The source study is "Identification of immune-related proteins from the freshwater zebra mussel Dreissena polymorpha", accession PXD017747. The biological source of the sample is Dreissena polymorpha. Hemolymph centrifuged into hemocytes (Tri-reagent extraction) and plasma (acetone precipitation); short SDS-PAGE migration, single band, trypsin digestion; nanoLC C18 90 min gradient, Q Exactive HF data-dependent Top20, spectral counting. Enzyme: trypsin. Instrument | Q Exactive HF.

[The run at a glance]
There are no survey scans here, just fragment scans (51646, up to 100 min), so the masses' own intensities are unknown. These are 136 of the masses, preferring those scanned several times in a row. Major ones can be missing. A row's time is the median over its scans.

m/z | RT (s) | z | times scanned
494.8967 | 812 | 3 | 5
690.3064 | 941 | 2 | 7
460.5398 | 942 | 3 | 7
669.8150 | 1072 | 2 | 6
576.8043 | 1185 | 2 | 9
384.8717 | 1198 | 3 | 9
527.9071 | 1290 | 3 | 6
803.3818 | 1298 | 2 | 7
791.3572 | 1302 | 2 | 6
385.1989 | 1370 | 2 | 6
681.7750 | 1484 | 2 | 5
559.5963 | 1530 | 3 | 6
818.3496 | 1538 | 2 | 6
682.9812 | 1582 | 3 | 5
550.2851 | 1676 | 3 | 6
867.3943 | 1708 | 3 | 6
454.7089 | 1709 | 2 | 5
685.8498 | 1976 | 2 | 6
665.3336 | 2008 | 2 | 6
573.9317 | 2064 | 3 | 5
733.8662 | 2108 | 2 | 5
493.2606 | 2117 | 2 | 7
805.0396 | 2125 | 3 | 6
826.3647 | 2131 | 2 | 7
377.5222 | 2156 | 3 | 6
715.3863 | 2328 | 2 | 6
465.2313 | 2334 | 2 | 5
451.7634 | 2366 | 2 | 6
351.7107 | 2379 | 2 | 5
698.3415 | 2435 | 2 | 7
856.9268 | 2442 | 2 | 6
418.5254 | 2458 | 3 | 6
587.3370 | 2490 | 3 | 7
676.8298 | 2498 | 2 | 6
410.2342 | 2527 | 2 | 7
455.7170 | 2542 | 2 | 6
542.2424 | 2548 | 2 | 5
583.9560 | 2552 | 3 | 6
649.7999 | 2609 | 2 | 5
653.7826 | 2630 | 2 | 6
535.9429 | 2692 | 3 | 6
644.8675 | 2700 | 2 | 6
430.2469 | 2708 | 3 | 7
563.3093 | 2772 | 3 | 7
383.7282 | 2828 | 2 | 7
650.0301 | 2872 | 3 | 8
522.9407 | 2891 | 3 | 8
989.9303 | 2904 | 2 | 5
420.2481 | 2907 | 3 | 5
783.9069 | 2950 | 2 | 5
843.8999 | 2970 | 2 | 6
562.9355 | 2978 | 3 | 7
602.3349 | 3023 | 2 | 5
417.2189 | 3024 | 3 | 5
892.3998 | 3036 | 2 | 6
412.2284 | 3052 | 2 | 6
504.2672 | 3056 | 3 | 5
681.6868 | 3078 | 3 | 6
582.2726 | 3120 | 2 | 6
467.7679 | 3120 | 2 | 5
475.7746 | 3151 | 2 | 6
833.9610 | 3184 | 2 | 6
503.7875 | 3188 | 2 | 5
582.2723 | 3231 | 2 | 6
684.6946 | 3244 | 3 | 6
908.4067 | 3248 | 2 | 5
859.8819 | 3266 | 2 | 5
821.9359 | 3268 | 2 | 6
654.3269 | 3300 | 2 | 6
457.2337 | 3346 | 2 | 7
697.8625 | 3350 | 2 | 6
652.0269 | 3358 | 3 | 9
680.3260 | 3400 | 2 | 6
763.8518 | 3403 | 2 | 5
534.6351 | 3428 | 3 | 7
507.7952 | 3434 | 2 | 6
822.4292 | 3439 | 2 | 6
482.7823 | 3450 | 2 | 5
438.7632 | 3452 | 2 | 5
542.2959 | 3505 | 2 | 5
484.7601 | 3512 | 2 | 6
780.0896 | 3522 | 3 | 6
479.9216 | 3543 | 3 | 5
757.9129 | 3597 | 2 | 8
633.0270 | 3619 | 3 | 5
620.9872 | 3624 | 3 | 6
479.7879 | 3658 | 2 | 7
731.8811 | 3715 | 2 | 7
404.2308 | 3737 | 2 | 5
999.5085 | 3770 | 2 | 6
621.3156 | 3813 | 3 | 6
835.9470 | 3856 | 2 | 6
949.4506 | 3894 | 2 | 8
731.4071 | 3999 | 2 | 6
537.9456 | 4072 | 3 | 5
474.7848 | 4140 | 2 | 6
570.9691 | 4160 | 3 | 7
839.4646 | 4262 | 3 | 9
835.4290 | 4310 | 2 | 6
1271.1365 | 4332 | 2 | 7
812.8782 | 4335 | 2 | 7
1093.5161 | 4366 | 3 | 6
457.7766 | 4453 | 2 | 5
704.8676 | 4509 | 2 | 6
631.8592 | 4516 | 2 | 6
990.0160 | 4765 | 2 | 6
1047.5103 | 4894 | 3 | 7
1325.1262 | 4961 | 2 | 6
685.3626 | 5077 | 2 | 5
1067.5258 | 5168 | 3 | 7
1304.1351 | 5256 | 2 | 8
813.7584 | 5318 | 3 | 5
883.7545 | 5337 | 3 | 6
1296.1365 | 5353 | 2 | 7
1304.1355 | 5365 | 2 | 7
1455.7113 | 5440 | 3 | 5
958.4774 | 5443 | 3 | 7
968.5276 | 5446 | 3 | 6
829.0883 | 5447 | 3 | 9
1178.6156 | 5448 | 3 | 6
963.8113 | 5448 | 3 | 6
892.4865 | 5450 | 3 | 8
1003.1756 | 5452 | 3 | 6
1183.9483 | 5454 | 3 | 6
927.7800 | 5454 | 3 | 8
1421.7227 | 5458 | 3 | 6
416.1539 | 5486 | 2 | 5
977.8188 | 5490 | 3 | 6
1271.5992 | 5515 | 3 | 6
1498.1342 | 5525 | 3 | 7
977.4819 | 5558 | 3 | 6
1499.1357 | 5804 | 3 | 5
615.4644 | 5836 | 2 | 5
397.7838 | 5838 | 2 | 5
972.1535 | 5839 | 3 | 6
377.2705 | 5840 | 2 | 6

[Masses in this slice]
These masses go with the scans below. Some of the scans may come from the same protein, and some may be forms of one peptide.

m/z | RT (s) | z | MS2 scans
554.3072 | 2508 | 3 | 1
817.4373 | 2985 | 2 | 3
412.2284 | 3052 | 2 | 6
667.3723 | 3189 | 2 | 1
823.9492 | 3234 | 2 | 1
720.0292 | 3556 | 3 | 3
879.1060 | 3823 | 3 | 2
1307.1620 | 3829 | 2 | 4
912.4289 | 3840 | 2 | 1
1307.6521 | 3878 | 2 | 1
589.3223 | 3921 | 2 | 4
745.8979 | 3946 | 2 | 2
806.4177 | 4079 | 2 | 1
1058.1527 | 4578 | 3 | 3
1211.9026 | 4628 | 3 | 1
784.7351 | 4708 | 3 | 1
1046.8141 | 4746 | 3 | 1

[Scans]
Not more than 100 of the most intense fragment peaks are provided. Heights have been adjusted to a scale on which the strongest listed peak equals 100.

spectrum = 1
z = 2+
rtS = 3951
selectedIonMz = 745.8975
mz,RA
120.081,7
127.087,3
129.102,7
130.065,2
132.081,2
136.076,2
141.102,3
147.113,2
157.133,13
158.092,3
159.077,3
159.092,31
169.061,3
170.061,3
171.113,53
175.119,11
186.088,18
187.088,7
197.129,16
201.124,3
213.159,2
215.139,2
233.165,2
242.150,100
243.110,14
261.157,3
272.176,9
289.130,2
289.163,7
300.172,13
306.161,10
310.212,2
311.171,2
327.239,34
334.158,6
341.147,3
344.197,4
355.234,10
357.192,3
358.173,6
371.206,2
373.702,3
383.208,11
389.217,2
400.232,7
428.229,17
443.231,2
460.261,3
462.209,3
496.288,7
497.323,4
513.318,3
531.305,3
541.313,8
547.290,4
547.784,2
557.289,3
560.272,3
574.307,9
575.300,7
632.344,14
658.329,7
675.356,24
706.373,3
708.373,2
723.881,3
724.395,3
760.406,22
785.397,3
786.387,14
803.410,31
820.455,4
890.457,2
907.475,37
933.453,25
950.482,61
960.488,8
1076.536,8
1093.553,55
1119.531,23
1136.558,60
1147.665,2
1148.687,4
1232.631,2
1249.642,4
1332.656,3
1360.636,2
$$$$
What each peak is: 120.081 (imm. F), 158.092 (y1-NH3), 159.092 (imm. W), 171.113 (b2), 175.119 (y1), 242.150 (b3), 272.176 (int. IW-CO), 289.163 (y2), 300.172 (int. IW), 306.161 (int. WF-CO), 327.239 (a4), 334.158 (int. WF), 355.234 (b4), 371.206 (int. AIW), 428.229 (int. GAIW), 443.231 (y3-NH3), 460.261 (y3), 513.318 (a5), 541.313 (b5), 560.272 (y8-NH3^2), 574.307 (y4), 575.300 (int. IWFQ), 658.329 (y5-NH3), 675.356 (y5), 785.397 (y6-H2O), 786.387 (y6-NH3), 803.410 (y6), 933.453 (y7-NH3), 950.482 (y7), 1119.531 (y8-NH3), 1136.558 (y8), 1249.642 (y9)
ID: LGAIWFQTNK(carb)NR, good, 90%
Source protein: Jacalin-type lectin domain-containing protein (DPMN_032081, A0A9D4M163)

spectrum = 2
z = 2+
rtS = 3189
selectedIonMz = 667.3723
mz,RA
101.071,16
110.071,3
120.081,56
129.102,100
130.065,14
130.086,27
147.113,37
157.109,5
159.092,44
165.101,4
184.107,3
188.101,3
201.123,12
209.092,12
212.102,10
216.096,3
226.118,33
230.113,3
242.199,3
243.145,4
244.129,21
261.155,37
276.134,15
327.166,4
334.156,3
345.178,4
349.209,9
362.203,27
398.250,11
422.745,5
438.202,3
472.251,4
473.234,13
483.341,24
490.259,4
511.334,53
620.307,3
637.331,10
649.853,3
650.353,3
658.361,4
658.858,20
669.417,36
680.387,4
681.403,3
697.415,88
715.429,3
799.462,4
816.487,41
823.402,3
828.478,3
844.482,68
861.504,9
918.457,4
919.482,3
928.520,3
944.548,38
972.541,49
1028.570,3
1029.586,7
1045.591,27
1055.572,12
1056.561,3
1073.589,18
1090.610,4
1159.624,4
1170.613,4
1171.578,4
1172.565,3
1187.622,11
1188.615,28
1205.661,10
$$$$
What each peak is: 101.071 (imm. Q), 120.081 (imm. F), 129.102 (y1-H2O), 130.086 (y1-NH3), 147.113 (y1), 159.092 (imm. W), 188.101 (int. TN-CO), 212.102 (int. QT-H2O), 216.096 (int. TN), 230.113 (int. QT), 242.199 (a2), 243.145 (y2-H2O), 244.129 (y2-NH3), 261.155 (y2), 276.134 (int. FQ), 334.156 (int. WF), 345.178 (y3-NH3), 349.209 (b6^2), 362.203 (y3), 398.250 (b4), 422.745 (b7^2), 472.251 (y4-H2O), 473.234 (y4-NH3), 483.341 (a5), 490.259 (y4), 511.334 (b5), 620.307 (y5-NH3), 637.331 (y5), 658.361 (parent-H2O^2), 658.858 (parent-NH3^2), 669.417 (a6), 680.387 (b6-NH3), 697.415 (b6), 816.487 (a7), 823.402 (y6), 844.482 (b7), 944.548 (a8), 972.541 (b8), 1045.591 (a9), 1055.572 (b9-H2O), 1056.561 (b9-NH3), 1073.589 (b9), 1159.624 (y10-H2O), 1170.613 (b10-NH3), 1187.622 (b10)
ID: RLGAIWFQTNK, firm, 99%
Source protein: Jacalin-type lectin domain-containing protein (DPMN_032081, A0A9D4M163)

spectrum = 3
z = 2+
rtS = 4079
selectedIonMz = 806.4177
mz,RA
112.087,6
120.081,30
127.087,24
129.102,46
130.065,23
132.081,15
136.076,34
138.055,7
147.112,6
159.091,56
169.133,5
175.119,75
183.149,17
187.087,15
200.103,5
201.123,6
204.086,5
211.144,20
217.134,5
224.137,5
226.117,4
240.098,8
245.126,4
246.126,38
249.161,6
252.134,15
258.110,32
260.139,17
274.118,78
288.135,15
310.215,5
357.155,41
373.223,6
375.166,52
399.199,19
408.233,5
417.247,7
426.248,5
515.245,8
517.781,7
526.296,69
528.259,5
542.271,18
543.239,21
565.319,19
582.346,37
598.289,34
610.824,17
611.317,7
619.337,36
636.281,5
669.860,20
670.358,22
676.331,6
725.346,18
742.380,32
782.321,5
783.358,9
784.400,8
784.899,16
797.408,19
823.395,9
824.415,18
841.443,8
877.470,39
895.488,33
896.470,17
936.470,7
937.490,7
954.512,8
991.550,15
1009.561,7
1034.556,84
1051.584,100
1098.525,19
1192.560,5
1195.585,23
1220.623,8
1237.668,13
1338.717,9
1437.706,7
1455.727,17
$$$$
What each peak is: 112.087 (imm. R-NH3), 159.091 (imm. W), 175.119 (y1), 183.149 (int. PL-CO), 211.144 (int. PL), 246.126 (a2), 252.134 (int. PPG), 260.139 (int. WT-CO), 274.118 (b2), 288.135 (int. WT), 310.215 (int. PLV), 357.155 (b3-H2O), 375.166 (b3), 408.233 (int. PPGR), 517.781 (y9-NH3^2), 526.296 (y9^2), 543.239 (b4-H2O), 565.319 (y5-NH3), 582.346 (y5), 610.824 (y10-NH3^2), 619.337 (y10^2), 669.860 (y11^2), 670.358 (y11^2 13C), 725.346 (y6-NH3), 742.380 (y6), 797.408 (parent-H2O^2), 824.415 (y7-NH3), 841.443 (y7), 937.490 (y8-NH3), 1034.556 (y9-NH3), 1051.584 (y9), 1220.623 (y10-NH3), 1237.668 (y10), 1338.717 (y11), 1437.706 (b12)
ID: SWTWPLVC(cam)PPGRR, firm, 99%
Source protein: Jacalin-type lectin domain-containing protein (DPMN_032081, A0A9D4M163)

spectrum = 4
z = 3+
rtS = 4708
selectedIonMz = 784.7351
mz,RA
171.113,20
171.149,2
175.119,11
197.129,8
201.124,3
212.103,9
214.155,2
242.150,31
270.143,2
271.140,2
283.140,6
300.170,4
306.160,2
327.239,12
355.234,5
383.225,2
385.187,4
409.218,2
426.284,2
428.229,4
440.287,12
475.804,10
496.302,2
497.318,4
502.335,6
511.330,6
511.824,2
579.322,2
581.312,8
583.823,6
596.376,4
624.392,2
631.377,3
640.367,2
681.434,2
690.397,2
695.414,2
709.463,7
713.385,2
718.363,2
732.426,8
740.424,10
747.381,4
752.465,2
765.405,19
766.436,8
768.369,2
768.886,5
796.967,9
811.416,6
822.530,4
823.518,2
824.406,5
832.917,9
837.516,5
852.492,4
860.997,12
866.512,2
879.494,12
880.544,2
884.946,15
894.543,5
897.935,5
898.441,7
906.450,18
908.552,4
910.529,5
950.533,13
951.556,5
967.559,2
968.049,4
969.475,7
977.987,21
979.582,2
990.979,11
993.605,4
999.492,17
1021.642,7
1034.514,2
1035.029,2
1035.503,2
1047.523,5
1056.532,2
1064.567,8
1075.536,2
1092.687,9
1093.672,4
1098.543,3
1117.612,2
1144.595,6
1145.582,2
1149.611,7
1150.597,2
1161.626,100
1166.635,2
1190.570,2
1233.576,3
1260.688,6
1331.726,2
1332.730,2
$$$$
Compared with scan 1, the neutral mass is about 861.40 Da heavier. Shared peaks include scan 1's b2, b3, b4 and y1.
What each peak is: 171.113 (b2), 175.119 (y1), 214.155 (a3), 242.150 (b3), 327.239 (a4), 355.234 (b4), 409.218 (y3), 428.229 (int. GAIW), 579.322 (y5), 718.363 (y11^2), 765.405 (y6), 768.886 (y12^2), 824.406 (y13-NH3^2), 832.917 (y13^2), 897.935 (y14-NH3^2), 898.441 (y14-NH3^2 13C), 906.450 (y14^2), 990.979 (y15-NH3^2), 999.492 (y15^2), 1047.523 (y16-NH3^2)
ID: LGAIWFQTNK(carb)NRDWGIFSR, good, 85%
Source protein: Jacalin-type lectin domain-containing protein (DPMN_032081, A0A9D4M163)

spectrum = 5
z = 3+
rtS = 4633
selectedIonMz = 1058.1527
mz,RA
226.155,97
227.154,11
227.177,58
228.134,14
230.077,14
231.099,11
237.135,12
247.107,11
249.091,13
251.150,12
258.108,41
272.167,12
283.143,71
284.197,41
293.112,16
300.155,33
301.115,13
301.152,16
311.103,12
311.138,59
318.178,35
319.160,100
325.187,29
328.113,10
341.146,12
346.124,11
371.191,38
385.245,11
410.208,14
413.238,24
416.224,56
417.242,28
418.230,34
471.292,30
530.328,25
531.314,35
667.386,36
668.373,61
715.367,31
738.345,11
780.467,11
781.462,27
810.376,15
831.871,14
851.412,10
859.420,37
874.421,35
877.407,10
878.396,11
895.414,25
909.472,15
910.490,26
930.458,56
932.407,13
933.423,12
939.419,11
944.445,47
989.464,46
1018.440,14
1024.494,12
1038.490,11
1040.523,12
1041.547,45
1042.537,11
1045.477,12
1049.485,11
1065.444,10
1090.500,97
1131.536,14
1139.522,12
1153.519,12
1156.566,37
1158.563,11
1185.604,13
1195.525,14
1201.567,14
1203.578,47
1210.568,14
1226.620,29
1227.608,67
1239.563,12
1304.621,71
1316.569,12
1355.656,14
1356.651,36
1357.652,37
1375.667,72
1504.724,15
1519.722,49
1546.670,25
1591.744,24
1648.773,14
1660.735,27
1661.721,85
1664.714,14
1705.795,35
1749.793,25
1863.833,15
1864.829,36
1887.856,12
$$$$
What each peak is: 227.177 (b2), 258.108 (int. GEA), 284.197 (b3), 300.155 (int. LGE), 301.115 (int. ADN), 301.152 (y3-H2O), 319.160 (y3), 328.113 (int. DTE-H2O), 346.124 (int. DTE), 371.191 (int. LGEA), 385.245 (a4), 413.238 (b4), 418.230 (y4), 531.314 (y5), 668.373 (y6), 781.462 (y7), 877.407 (b8-H2O), 895.414 (b8), 910.490 (y8), 989.464 (y17^2), 1024.494 (y9-NH3), 1041.547 (y9), 1131.536 (b11-CH4SO), 1139.522 (y20^2), 1156.566 (y10), 1195.525 (b11), 1210.568 (y11-NH3), 1227.608 (y11), 1356.651 (y12), 1357.652 (y12 13C), 1519.722 (y13), 1648.773 (y14), 1749.793 (y15), 1864.829 (y16)
ID: ILGEATM(ox)YADNIDTEYEADMELHLVN(deam)GK, good, 85%
Source protein: Jacalin-type lectin domain-containing protein (DPMN_032081, A0A9D4M163)

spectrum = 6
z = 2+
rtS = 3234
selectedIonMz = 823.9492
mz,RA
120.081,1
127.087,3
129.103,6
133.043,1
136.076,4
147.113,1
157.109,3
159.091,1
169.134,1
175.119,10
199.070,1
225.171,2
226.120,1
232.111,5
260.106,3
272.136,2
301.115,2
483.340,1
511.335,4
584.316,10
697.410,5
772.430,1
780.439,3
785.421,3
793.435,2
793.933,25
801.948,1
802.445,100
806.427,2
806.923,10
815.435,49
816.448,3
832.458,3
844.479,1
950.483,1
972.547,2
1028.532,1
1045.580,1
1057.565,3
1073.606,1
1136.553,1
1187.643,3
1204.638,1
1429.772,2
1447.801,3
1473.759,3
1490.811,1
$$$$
Against scan 1, this peptide measures about 156.10 Da heavier. The peaks in common include that scan's y1, y7 and y8. Moved by the same mass: scan 1's b4 to 511.335 (b5 here), b5 to 697.410 (b6 here).
What each peak is: 120.081 (imm. F), 157.109 (y1-H2O), 159.091 (imm. W), 175.119 (y1), 272.136 (y2-NH3), 483.340 (a5), 511.335 (b5), 697.410 (b6), 815.435 (parent-NH3^2), 844.479 (b7), 950.483 (y7), 972.547 (b8), 1073.606 (b9), 1136.553 (y8), 1187.643 (b10), 1473.759 (y12-NH3), 1490.811 (y12)
ID: RLGAIWFQTNK(carb)NR, fair, 75%
Source protein: Jacalin-type lectin domain-containing protein (DPMN_032081, A0A9D4M163), if the peptide is right

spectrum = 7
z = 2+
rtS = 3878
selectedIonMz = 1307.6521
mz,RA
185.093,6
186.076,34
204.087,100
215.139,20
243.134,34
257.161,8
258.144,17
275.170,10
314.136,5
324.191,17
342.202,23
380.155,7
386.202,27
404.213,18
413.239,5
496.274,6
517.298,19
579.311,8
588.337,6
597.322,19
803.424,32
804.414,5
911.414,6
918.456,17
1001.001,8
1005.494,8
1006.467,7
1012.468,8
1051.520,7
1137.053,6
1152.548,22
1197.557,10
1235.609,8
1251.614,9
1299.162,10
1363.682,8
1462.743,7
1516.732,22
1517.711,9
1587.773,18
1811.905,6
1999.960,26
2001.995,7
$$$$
What each peak is: 215.139 (a2), 243.134 (b2), 257.161 (y2-H2O), 258.144 (y2-NH3), 275.170 (y2), 314.136 (int. TPD), 324.191 (b3-H2O), 342.202 (b3), 386.202 (y3-H2O), 404.213 (y3), 413.239 (b4), 496.274 (b5-H2O), 517.298 (y4), 588.337 (y5), 597.322 (b6-H2O), 803.424 (y7), 918.456 (y8), 1005.494 (y9), 1137.053 (y21^2), 1152.548 (y10), 1235.609 (b12), 1251.614 (y11), 1363.682 (b13), 1462.743 (b14), 1516.732 (y13), 1587.773 (y14), 1999.960 (y18)
ID: EIVATTPDTVAHQVFSN(deam)NTAIEQK, good, 95%
Source protein: Jacalin-type lectin domain-containing protein (DPMN_032081, A0A9D4M163)

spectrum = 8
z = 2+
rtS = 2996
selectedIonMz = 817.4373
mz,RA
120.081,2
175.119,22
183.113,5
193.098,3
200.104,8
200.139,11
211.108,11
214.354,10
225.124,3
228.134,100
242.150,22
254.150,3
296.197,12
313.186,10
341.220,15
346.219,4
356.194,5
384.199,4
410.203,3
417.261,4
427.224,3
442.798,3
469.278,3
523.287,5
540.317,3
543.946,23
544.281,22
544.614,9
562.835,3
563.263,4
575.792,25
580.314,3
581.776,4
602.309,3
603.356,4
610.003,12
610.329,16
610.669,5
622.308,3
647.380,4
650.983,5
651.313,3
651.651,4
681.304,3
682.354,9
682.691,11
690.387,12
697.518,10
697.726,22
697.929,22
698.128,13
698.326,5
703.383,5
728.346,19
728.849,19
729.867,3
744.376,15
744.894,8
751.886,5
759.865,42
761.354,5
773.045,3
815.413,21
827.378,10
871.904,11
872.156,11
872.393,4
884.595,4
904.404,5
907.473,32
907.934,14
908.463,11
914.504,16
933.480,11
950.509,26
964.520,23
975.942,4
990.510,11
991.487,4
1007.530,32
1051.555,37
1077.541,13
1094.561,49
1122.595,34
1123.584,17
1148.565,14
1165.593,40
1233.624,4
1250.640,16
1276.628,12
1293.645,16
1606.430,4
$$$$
What each peak is: 175.119 (y1), 200.139 (a2), 211.108 (b2-NH3), 228.134 (b2), 313.186 (int. IQA), 341.220 (b3), 346.219 (y2), 356.194 (int. NIQ), 417.261 (y3), 427.224 (y7^2), 469.278 (b4), 523.287 (b5-NH3), 540.317 (b5), 603.356 (y5), 610.329 (b6-NH3), 690.387 (y6), 751.886 (y14-H2O^2), 933.480 (y8-NH3), 950.509 (y8), 990.510 (y9-NH3), 1007.530 (y9), 1077.541 (y10-NH3), 1094.561 (y10), 1148.565 (y11-NH3), 1165.593 (y11), 1276.628 (y12-NH3), 1293.645 (y12)
ID: LNIQASGPYSSVAK(carb)R, good, 90%
Source protein: Jacalin-type lectin domain-containing protein (DPMN_032081, A0A9D4M163)

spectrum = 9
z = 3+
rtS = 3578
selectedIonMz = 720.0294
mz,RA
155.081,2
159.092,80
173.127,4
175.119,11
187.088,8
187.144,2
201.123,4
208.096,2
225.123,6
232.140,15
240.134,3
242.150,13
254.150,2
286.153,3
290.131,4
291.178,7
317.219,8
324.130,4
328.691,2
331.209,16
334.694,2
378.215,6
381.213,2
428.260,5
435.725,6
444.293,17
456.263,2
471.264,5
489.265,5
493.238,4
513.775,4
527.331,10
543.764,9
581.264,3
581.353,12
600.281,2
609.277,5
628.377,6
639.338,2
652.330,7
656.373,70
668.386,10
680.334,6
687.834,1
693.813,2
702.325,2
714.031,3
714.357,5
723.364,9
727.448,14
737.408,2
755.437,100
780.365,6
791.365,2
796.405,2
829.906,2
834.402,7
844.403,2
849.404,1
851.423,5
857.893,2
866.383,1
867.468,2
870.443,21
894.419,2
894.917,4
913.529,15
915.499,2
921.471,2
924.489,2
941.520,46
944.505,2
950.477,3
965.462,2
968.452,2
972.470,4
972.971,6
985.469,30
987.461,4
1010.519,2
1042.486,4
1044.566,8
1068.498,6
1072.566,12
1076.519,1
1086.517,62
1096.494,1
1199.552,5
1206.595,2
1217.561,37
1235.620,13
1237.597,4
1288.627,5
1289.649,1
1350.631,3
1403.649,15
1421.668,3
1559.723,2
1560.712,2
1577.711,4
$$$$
What each peak is: 159.092 (imm. W), 175.119 (y1), 232.140 (y2), 286.153 (int. VW), 291.178 (y5^2), 328.691 (b6^2), 331.209 (y3), 334.694 (y6^2), 378.215 (y7^2), 428.260 (b4), 435.725 (y8^2), 444.293 (y4), 471.264 (b8^2), 493.238 (y9^2), 527.331 (b5), 543.764 (y10^2), 581.353 (y5), 600.281 (y11-H2O^2), 609.277 (y11^2), 628.377 (a6), 639.338 (b6-NH3), 656.373 (b6), 668.386 (y6), 693.813 (b12-NH3^2), 702.325 (b12^2), 714.031 (parent-H2O^3), 714.357 (parent-NH3^3), 727.448 (a7), 737.408 (y7-H2O), 755.437 (b7), 780.365 (b14-H2O^2), 857.893 (b15^2), 870.443 (y8), 894.419 (y16^2), 894.917 (y16^2 13C), 913.529 (a8), 924.489 (b8-NH3), 941.520 (b8), 968.452 (y9-NH3), 985.469 (y9), 1044.566 (a9), 1068.498 (y10-H2O), 1072.566 (b9), 1086.517 (y10), 1199.552 (y11-H2O), 1217.561 (y11), 1288.627 (b11), 1403.649 (b12), 1559.723 (b14-H2O), 1560.712 (b14-NH3), 1577.711 (b14)
ID: RITGVEVWMTDDSSHLVGR, firm, 99%
Source protein: Jacalin-type lectin domain-containing protein (DPMN_032081, A0A9D4M163)

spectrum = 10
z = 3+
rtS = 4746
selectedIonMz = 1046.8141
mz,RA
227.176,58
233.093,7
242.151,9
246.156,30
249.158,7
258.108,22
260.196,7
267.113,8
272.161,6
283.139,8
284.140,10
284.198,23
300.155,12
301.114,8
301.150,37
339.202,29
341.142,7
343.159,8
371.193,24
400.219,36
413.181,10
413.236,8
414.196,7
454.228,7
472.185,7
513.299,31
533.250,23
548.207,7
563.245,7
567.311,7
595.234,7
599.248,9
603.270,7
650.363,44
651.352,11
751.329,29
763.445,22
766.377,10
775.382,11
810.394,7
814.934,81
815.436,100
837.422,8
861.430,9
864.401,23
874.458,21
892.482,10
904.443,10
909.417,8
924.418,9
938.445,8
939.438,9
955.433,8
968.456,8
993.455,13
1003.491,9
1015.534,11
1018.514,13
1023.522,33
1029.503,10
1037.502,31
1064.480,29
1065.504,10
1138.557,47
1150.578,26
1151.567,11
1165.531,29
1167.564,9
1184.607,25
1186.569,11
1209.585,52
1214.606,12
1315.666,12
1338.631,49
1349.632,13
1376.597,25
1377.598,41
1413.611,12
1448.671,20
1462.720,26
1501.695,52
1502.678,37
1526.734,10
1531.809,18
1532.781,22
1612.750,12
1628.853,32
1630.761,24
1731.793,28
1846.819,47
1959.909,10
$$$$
Relative to scan 5, the neutral mass is about 34.02 Da lighter. The peaks in common include scan 5's b2, b3 and b4.
What each peak is: 227.176 (b2), 258.108 (int. GEA), 283.139 (y3-H2O), 284.198 (b3), 300.155 (int. LGE), 301.114 (int. ADN), 301.150 (y3), 343.159 (int. DNI), 371.193 (int. LGEA), 400.219 (y4), 413.236 (b4), 414.196 (int. ADNI), 513.299 (y5), 567.311 (b6-H2O), 650.363 (y6), 763.445 (y7), 861.430 (b8-H2O), 892.482 (y8), 1023.522 (y9), 1037.502 (a10), 1065.504 (b10), 1138.557 (y10), 1209.585 (y11), 1338.631 (y12), 1501.695 (y13), 1612.750 (y14-H2O), 1630.761 (y14), 1731.793 (y15), 1846.819 (y16), 1959.909 (y17)
ID: ILGEATMYADNIDTEYEADMELHLVN(-nh3)GK, fair, 75%
Source protein: Jacalin-type lectin domain-containing protein (DPMN_032081, A0A9D4M163), if the peptide is right

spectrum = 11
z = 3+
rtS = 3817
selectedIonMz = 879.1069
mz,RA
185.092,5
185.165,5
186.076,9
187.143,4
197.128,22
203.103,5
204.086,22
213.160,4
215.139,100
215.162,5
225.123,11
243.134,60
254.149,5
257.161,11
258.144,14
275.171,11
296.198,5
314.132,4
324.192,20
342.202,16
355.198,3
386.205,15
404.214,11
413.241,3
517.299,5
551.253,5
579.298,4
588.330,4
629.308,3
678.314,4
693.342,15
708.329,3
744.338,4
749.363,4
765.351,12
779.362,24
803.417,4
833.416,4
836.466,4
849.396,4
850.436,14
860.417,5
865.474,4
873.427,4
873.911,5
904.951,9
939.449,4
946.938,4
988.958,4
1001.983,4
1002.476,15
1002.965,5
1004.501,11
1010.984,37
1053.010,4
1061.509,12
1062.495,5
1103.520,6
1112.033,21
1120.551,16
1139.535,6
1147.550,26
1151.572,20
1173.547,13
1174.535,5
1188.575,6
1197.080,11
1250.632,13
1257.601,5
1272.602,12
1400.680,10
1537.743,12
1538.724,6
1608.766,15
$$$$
Compared with scan 7, this peptide measures about 21.01 Da heavier. The peaks in common include that scan's b2, b3, b4, y2, y3, y4, y5 and y7. Moved by the same mass, divided by the ion's charge: scan 7's y21^2 to 1147.550.
What each peak is: 185.092 (int. TT-H2O), 185.165 (int. IV-CO), 203.103 (int. TT), 213.160 (int. IV), 215.139 (a2), 225.123 (b2-H2O), 243.134 (b2), 257.161 (y2-H2O), 258.144 (y2-NH3), 275.171 (y2), 324.192 (b3-H2O), 342.202 (b3), 386.205 (y3-H2O), 404.214 (y3), 413.241 (b4), 517.299 (y4), 588.330 (y5), 629.308 (b12^2), 693.342 (b13^2), 749.363 (y13-H2O^2), 803.417 (y7), 849.396 (b8), 873.427 (parent-NH3^3), 1001.983 (y18-H2O^2), 1002.476 (y18-NH3^2), 1004.501 (y9), 1010.984 (y18^2), 1053.010 (y19-NH3^2), 1061.509 (y19^2), 1103.520 (y20-NH3^2), 1112.033 (y20^2), 1120.551 (b11), 1147.550 (y21^2), 1151.572 (y10), 1188.575 (y22-NH3^2), 1197.080 (y22^2), 1250.632 (y11), 1257.601 (b12)
ID: EIVATTPDTVAHQVFSNNTAIEQK with a sodium ion in place of a proton (+21.982 Da); the site is not settled, good, 90%
Source protein: Jacalin-type lectin domain-containing protein (DPMN_032081, A0A9D4M163)

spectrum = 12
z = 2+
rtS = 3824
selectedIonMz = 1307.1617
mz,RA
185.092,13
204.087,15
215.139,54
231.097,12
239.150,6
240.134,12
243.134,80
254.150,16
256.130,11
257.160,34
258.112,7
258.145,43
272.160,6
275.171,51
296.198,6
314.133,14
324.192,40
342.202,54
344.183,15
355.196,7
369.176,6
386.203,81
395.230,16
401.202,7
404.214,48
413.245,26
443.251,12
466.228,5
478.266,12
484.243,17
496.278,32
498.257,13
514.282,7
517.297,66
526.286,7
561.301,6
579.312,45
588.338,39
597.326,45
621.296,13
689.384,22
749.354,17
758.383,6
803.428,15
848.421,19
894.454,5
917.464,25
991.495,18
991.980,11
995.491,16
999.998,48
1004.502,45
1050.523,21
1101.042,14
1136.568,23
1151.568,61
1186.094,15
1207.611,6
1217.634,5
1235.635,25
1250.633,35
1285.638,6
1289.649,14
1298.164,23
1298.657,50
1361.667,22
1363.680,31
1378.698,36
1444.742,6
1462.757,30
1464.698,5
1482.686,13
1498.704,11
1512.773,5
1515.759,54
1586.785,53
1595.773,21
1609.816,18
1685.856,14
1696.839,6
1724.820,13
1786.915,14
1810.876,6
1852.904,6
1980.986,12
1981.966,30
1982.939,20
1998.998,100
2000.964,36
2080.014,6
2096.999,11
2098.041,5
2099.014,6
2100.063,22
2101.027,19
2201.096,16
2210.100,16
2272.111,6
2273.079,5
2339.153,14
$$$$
Against scan 7, this peptide measures about 0.98 Da lighter. Shared peaks include that scan's b12, b13, b14, y2, y3, y4, y5 and y7. Moved by the same mass: scan 7's y8 to 917.464, y9 to 1004.502, y10 to 1151.568, y11 to 1250.633, y13 to 1515.759.
What each peak is: 215.139 (a2), 243.134 (b2), 254.150 (int. VAT-H2O), 257.160 (y2-H2O), 258.145 (y2-NH3), 272.160 (int. VAT), 275.171 (y2), 314.133 (int. TPD), 324.192 (b3-H2O), 342.202 (b3), 386.203 (y3-H2O), 395.230 (b4-H2O), 404.214 (y3), 413.245 (b4), 484.243 (int. PDTVA), 496.278 (b5-H2O), 514.282 (b5), 517.297 (y4), 588.338 (y5), 597.326 (b6-H2O), 621.296 (int. PDTVAH), 689.384 (y6), 758.383 (y13^2), 803.428 (y7), 917.464 (y8), 991.495 (y18-NH3^2), 999.998 (y18^2), 1004.502 (y9), 1050.523 (y19^2), 1101.042 (y20^2), 1136.568 (y21^2), 1151.568 (y10), 1186.094 (y22^2), 1217.634 (b12-H2O), 1235.635 (b12), 1250.633 (y11), 1298.164 (parent-H2O^2), 1298.657 (parent-NH3^2), 1361.667 (y12-NH3), 1363.680 (b13), 1378.698 (y12), 1444.742 (b14-H2O), 1462.757 (b14), 1498.704 (y13-NH3), 1515.759 (y13), 1586.785 (y14), 1609.816 (b15), 1685.856 (y15), 1696.839 (b16), 1786.915 (y16), 1810.876 (b17), 1980.986 (y18-H2O), 1981.966 (y18-NH3), 1998.998 (y18), 2080.014 (b20-NH3), 2096.999 (b20), 2100.063 (y19), 2201.096 (y20), 2210.100 (b21), 2272.111 (y21), 2339.153 (b22)
ID: EIVATTPDTVAHQVFSNNTAIEQK, firm, 99%
Source protein: Jacalin-type lectin domain-containing protein (DPMN_032081, A0A9D4M163)

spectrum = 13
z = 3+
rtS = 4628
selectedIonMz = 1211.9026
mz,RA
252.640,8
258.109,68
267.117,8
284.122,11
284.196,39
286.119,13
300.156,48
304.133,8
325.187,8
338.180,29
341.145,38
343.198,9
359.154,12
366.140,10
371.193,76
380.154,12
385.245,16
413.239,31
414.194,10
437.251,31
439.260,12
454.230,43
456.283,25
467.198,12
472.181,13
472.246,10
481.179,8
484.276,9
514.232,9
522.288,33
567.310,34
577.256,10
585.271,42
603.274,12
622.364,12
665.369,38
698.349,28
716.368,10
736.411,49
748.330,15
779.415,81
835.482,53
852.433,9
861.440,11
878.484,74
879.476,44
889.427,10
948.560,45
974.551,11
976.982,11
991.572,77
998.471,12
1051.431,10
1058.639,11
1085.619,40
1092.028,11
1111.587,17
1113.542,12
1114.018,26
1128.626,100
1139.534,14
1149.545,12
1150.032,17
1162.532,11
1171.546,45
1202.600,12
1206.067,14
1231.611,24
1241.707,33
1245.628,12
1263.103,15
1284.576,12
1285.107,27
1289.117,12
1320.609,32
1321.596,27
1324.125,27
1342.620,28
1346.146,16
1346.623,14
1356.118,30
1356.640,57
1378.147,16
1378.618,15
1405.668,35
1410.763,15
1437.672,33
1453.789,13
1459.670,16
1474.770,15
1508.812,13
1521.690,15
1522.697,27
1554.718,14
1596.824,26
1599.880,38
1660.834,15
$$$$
What each peak is: 258.109 (int. GEA), 284.196 (b3), 286.119 (int. ATM-H2O), 300.156 (int. LGE), 304.133 (int. ATM), 338.180 (y2), 359.154 (int. GEAT), 371.193 (int. LGEA), 385.245 (a4), 413.239 (b4), 437.251 (y3), 456.283 (a5), 467.198 (int. ATMY), 481.179 (int. MYAD), 484.276 (b5), 567.310 (b6-H2O), 622.364 (y5), 698.349 (b7-H2O), 716.368 (b7), 736.411 (y6), 835.482 (y7), 948.560 (y8), 976.982 (y16^2), 1085.619 (y9), 1114.018 (y18^2), 1139.534 (y19-CH4SO^2), 1162.532 (y19-H2O^2), 1171.546 (y19^2), 1285.107 (y21^2), 1342.620 (y22^2), 1378.147 (y23^2), 1459.670 (y24^2), 1474.770 (y12), 1660.834 (y14)
ID: ILGEATMYADNIDTE(co2)YEADM(ox)ELHLVNGKVYR, tentative, 55%; else ILGEATMYADNIDTEYE(co2)ADM(ox)ELHLVNGKVYR, speculative, 5%
The peaks do not settle the modification site.
Source protein: Jacalin-type lectin domain-containing protein (DPMN_032081, A0A9D4M163), if the peptide is right

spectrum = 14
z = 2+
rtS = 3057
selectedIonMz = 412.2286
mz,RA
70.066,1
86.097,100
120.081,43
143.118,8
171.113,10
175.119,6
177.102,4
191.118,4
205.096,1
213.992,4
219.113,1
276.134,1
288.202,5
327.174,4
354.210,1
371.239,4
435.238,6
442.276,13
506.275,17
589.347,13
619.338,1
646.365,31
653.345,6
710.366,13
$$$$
What each peak is: 86.097 (imm. L/I), 120.081 (imm. F), 143.118 (a2), 171.113 (b2), 175.119 (y1), 177.102 (int. GF-CO), 191.118 (int. FA-CO), 205.096 (int. GF), 219.113 (int. FA), 276.134 (int. GFA), 288.202 (y2), 327.174 (y5^2), 371.239 (y3-CH4SO), 435.238 (y3), 442.276 (y4-CH4SO), 506.275 (y4), 589.347 (y5-CH4SO), 646.365 (y6-CH4SO), 653.345 (y5), 710.366 (y6)
ID: LGFAM(ox)LR, firm, 99%
Source protein: Jacalin-type lectin domain-containing protein (DPMN_032081, A0A9D4M163)

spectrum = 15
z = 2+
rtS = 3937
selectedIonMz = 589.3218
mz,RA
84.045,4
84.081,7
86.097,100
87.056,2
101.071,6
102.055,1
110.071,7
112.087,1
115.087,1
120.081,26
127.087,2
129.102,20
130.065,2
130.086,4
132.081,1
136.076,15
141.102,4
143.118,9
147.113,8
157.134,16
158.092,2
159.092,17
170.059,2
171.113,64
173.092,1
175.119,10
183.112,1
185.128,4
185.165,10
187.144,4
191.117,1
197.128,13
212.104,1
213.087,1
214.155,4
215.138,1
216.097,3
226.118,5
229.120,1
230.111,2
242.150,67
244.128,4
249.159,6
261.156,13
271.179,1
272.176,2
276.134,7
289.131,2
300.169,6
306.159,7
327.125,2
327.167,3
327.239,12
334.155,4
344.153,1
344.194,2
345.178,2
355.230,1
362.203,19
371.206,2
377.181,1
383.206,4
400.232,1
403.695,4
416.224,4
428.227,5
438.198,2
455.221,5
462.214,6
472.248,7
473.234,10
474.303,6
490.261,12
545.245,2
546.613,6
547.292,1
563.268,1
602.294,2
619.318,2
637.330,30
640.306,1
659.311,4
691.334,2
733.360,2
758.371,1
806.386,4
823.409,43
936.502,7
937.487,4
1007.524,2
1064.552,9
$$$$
Against scan 2, the neutral mass is about 156.10 Da lighter. The peaks in common include scan 2's y1, y2, y3, y4, y5 and y6. Moved by the same mass: that scan's b4 to 242.150 (b3 here), b5 to 355.230 (b4 here).
What each peak is: 84.045 (imm. Q-NH3), 84.081 (imm. K-NH3), 86.097 (imm. L/I), 87.056 (imm. N), 101.071 (imm. Q), 120.081 (imm. F), 129.102 (y1-H2O), 130.086 (y1-NH3), 143.118 (a2), 147.113 (y1), 157.134 (int. AI-CO), 159.092 (imm. W), 171.113 (b2), 185.128 (int. AI), 212.104 (int. QT-H2O), 214.155 (a3), 216.097 (int. TN), 230.111 (int. QT), 242.150 (b3), 244.128 (y2-NH3), 261.156 (y2), 272.176 (int. IW-CO), 276.134 (int. FQ), 300.169 (int. IW), 306.159 (int. WF-CO), 327.239 (a4), 334.155 (int. WF), 344.194 (y3-H2O), 345.178 (y3-NH3), 355.230 (b4), 362.203 (y3), 371.206 (int. AIW), 377.181 (int. FQT), 403.695 (y6-NH3^2), 428.227 (int. GAIW), 462.214 (int. WFQ), 472.248 (y4-H2O), 473.234 (y4-NH3), 490.261 (y4), 619.318 (y5-H2O), 637.330 (y5), 806.386 (y6-NH3), 823.409 (y6), 1007.524 (y8), 1064.552 (y9)
ID: LGAIWFQTNK, firm, 99%
Source protein: Jacalin-type lectin domain-containing protein (DPMN_032081, A0A9D4M163)

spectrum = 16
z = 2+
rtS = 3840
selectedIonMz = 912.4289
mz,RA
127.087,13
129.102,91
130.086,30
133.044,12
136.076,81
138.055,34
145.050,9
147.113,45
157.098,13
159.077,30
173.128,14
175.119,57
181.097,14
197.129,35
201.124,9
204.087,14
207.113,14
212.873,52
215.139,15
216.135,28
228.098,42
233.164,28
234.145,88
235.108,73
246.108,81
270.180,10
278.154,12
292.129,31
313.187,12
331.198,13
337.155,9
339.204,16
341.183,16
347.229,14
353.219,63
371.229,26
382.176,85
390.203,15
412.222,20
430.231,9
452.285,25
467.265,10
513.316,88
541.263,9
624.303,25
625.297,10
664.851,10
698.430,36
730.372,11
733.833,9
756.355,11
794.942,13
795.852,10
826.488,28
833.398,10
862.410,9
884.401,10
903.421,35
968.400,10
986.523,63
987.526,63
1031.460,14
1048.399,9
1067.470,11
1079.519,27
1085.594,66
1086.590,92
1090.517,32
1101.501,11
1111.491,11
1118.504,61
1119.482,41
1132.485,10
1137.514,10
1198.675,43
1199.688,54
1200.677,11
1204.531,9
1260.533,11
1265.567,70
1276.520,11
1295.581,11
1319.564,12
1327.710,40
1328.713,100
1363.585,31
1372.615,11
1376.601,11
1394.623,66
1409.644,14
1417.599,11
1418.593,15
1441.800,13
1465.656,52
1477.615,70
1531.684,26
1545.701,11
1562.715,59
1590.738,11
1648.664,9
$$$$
What each peak is: 129.102 (y1-H2O), 130.086 (y1-NH3), 147.113 (y1), 159.077 (b2), 216.135 (y2-H2O), 228.098 (b3-H2O), 234.145 (y2), 246.108 (b3), 341.183 (b4-H2O), 347.229 (y3), 382.176 (int. FSF), 412.222 (b5-H2O), 430.231 (b5), 541.263 (b6-H2O), 756.355 (y7), 833.398 (y15^2), 884.401 (y8), 903.421 (parent-H2O^2), 1031.460 (y9), 1101.501 (y10-NH3), 1118.504 (y10), 1137.514 (b11-H2O), 1265.567 (y11), 1363.585 (b13), 1376.601 (y12-H2O), 1394.623 (y12), 1465.656 (y13), 1477.615 (b14)
ID: TGSLAEFSFQSGENISK and a sodium ion in place of a proton (+21.982 Da), position not fixed by the fragments, good, 90%
Source protein: Jacalin-type lectin domain-containing protein (DPMN_032081, A0A9D4M163)

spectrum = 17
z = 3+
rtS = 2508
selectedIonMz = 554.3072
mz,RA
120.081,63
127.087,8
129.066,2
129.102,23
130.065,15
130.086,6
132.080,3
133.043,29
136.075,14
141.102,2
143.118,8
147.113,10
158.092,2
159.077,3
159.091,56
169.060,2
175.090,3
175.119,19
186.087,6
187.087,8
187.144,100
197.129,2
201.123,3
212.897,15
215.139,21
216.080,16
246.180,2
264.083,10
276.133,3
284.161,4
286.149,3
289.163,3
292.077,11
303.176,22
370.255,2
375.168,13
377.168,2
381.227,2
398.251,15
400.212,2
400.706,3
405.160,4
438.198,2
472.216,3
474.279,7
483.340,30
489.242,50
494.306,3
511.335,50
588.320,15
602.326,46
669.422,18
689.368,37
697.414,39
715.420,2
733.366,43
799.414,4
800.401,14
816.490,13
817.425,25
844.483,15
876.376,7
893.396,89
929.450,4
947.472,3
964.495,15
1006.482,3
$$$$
Compared with scan 2, the neutral mass is about 327.17 Da heavier. Recurring here: that scan's b4, b5, b6 and b7. Moved by the same mass: scan 2's y1 to 474.279 (y3 here), y2 to 588.320 (y4 here), y3 to 689.368 (y5 here), y4 to 817.425 (y6 here), y5 to 964.495 (y7 here).
What each peak is: 120.081 (imm. F), 127.087 (b2-NH3^2), 158.092 (y1-NH3), 159.091 (imm. W), 175.119 (y1), 286.149 (y4-NH3^2), 289.163 (y2), 370.255 (a4), 381.227 (b4-NH3), 398.251 (b4), 400.212 (y6-H2O^2), 400.706 (y6-NH3^2), 474.279 (y3), 483.340 (a5), 494.306 (b5-NH3), 511.335 (b5), 588.320 (y4), 669.422 (a6), 689.368 (y5), 697.414 (b6), 799.414 (y6-H2O), 800.401 (y6-NH3), 816.490 (a7), 817.425 (y6), 844.483 (b7), 947.472 (y7-NH3), 964.495 (y7)
ID: RLGAIWFQTNK(cam)NR, good, 90%
Source protein: Jacalin-type lectin domain-containing protein (DPMN_032081, A0A9D4M163)

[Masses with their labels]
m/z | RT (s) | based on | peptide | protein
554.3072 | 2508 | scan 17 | RLGAIWFQTNK(cam)NR | Jacalin-type lectin domain-containing protein (A0A9D4M163)
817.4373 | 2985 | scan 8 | LNIQASGPYSSVAK(carb)R | Jacalin-type lectin domain-containing protein (A0A9D4M163)
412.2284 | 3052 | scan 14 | LGFAM(ox)LR | Jacalin-type lectin domain-containing protein (A0A9D4M163)
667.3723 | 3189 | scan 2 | RLGAIWFQTNK | Jacalin-type lectin domain-containing protein (A0A9D4M163)
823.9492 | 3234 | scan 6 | RLGAIWFQTNK(carb)NR (uncertain) | Jacalin-type lectin domain-containing protein (A0A9D4M163), if the peptide is right
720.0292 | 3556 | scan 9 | RITGVEVWMTDDSSHLVGR | Jacalin-type lectin domain-containing protein (A0A9D4M163)
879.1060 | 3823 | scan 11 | EIVATTPDTVAHQVFSNNTAIEQK and a sodium ion in place of a proton (+21.982 Da), position not fixed by the fragments | Jacalin-type lectin domain-containing protein (A0A9D4M163)
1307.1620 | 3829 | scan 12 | EIVATTPDTVAHQVFSNNTAIEQK | Jacalin-type lectin domain-containing protein (A0A9D4M163)
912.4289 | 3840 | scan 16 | TGSLAEFSFQSGENISK plus a sodium ion in place of a proton (+21.982 Da), site not determined | Jacalin-type lectin domain-containing protein (A0A9D4M163)
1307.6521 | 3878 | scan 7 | EIVATTPDTVAHQVFSN(deam)NTAIEQK | Jacalin-type lectin domain-containing protein (A0A9D4M163)
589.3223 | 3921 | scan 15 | LGAIWFQTNK | Jacalin-type lectin domain-containing protein (A0A9D4M163)
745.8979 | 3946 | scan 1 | LGAIWFQTNK(carb)NR | Jacalin-type lectin domain-containing protein (A0A9D4M163)
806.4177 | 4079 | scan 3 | SWTWPLVC(cam)PPGRR | Jacalin-type lectin domain-containing protein (A0A9D4M163)
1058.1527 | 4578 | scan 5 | ILGEATM(ox)YADNIDTEYEADMELHLVN(deam)GK | Jacalin-type lectin domain-containing protein (A0A9D4M163)
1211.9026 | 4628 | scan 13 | ILGEATMYADNIDTE(co2)YEADM(ox)ELHLVNGKVYR (uncertain) | Jacalin-type lectin domain-containing protein (A0A9D4M163), if the peptide is right
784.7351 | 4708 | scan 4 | LGAIWFQTNK(carb)NRDWGIFSR | Jacalin-type lectin domain-containing protein (A0A9D4M163)
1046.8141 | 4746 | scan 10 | ILGEATMYADNIDTEYEADMELHLVN(-nh3)GK (uncertain) | Jacalin-type lectin domain-containing protein (A0A9D4M163), if the peptide is right

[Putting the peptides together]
- Scans 1, 2, 3, 4, 5, 7, 8, 9, 11, 12, 14, 15, 16 and 17: 12 peptides of Jacalin-type lectin domain-containing protein (DPMN_032081, A0A9D4M163). These scans cover residues 80-98, 100-131, 133-152, 183-189, 207-230 and 294-334 of its 365 residues. Scans 6, 10 and 13 may belong here too.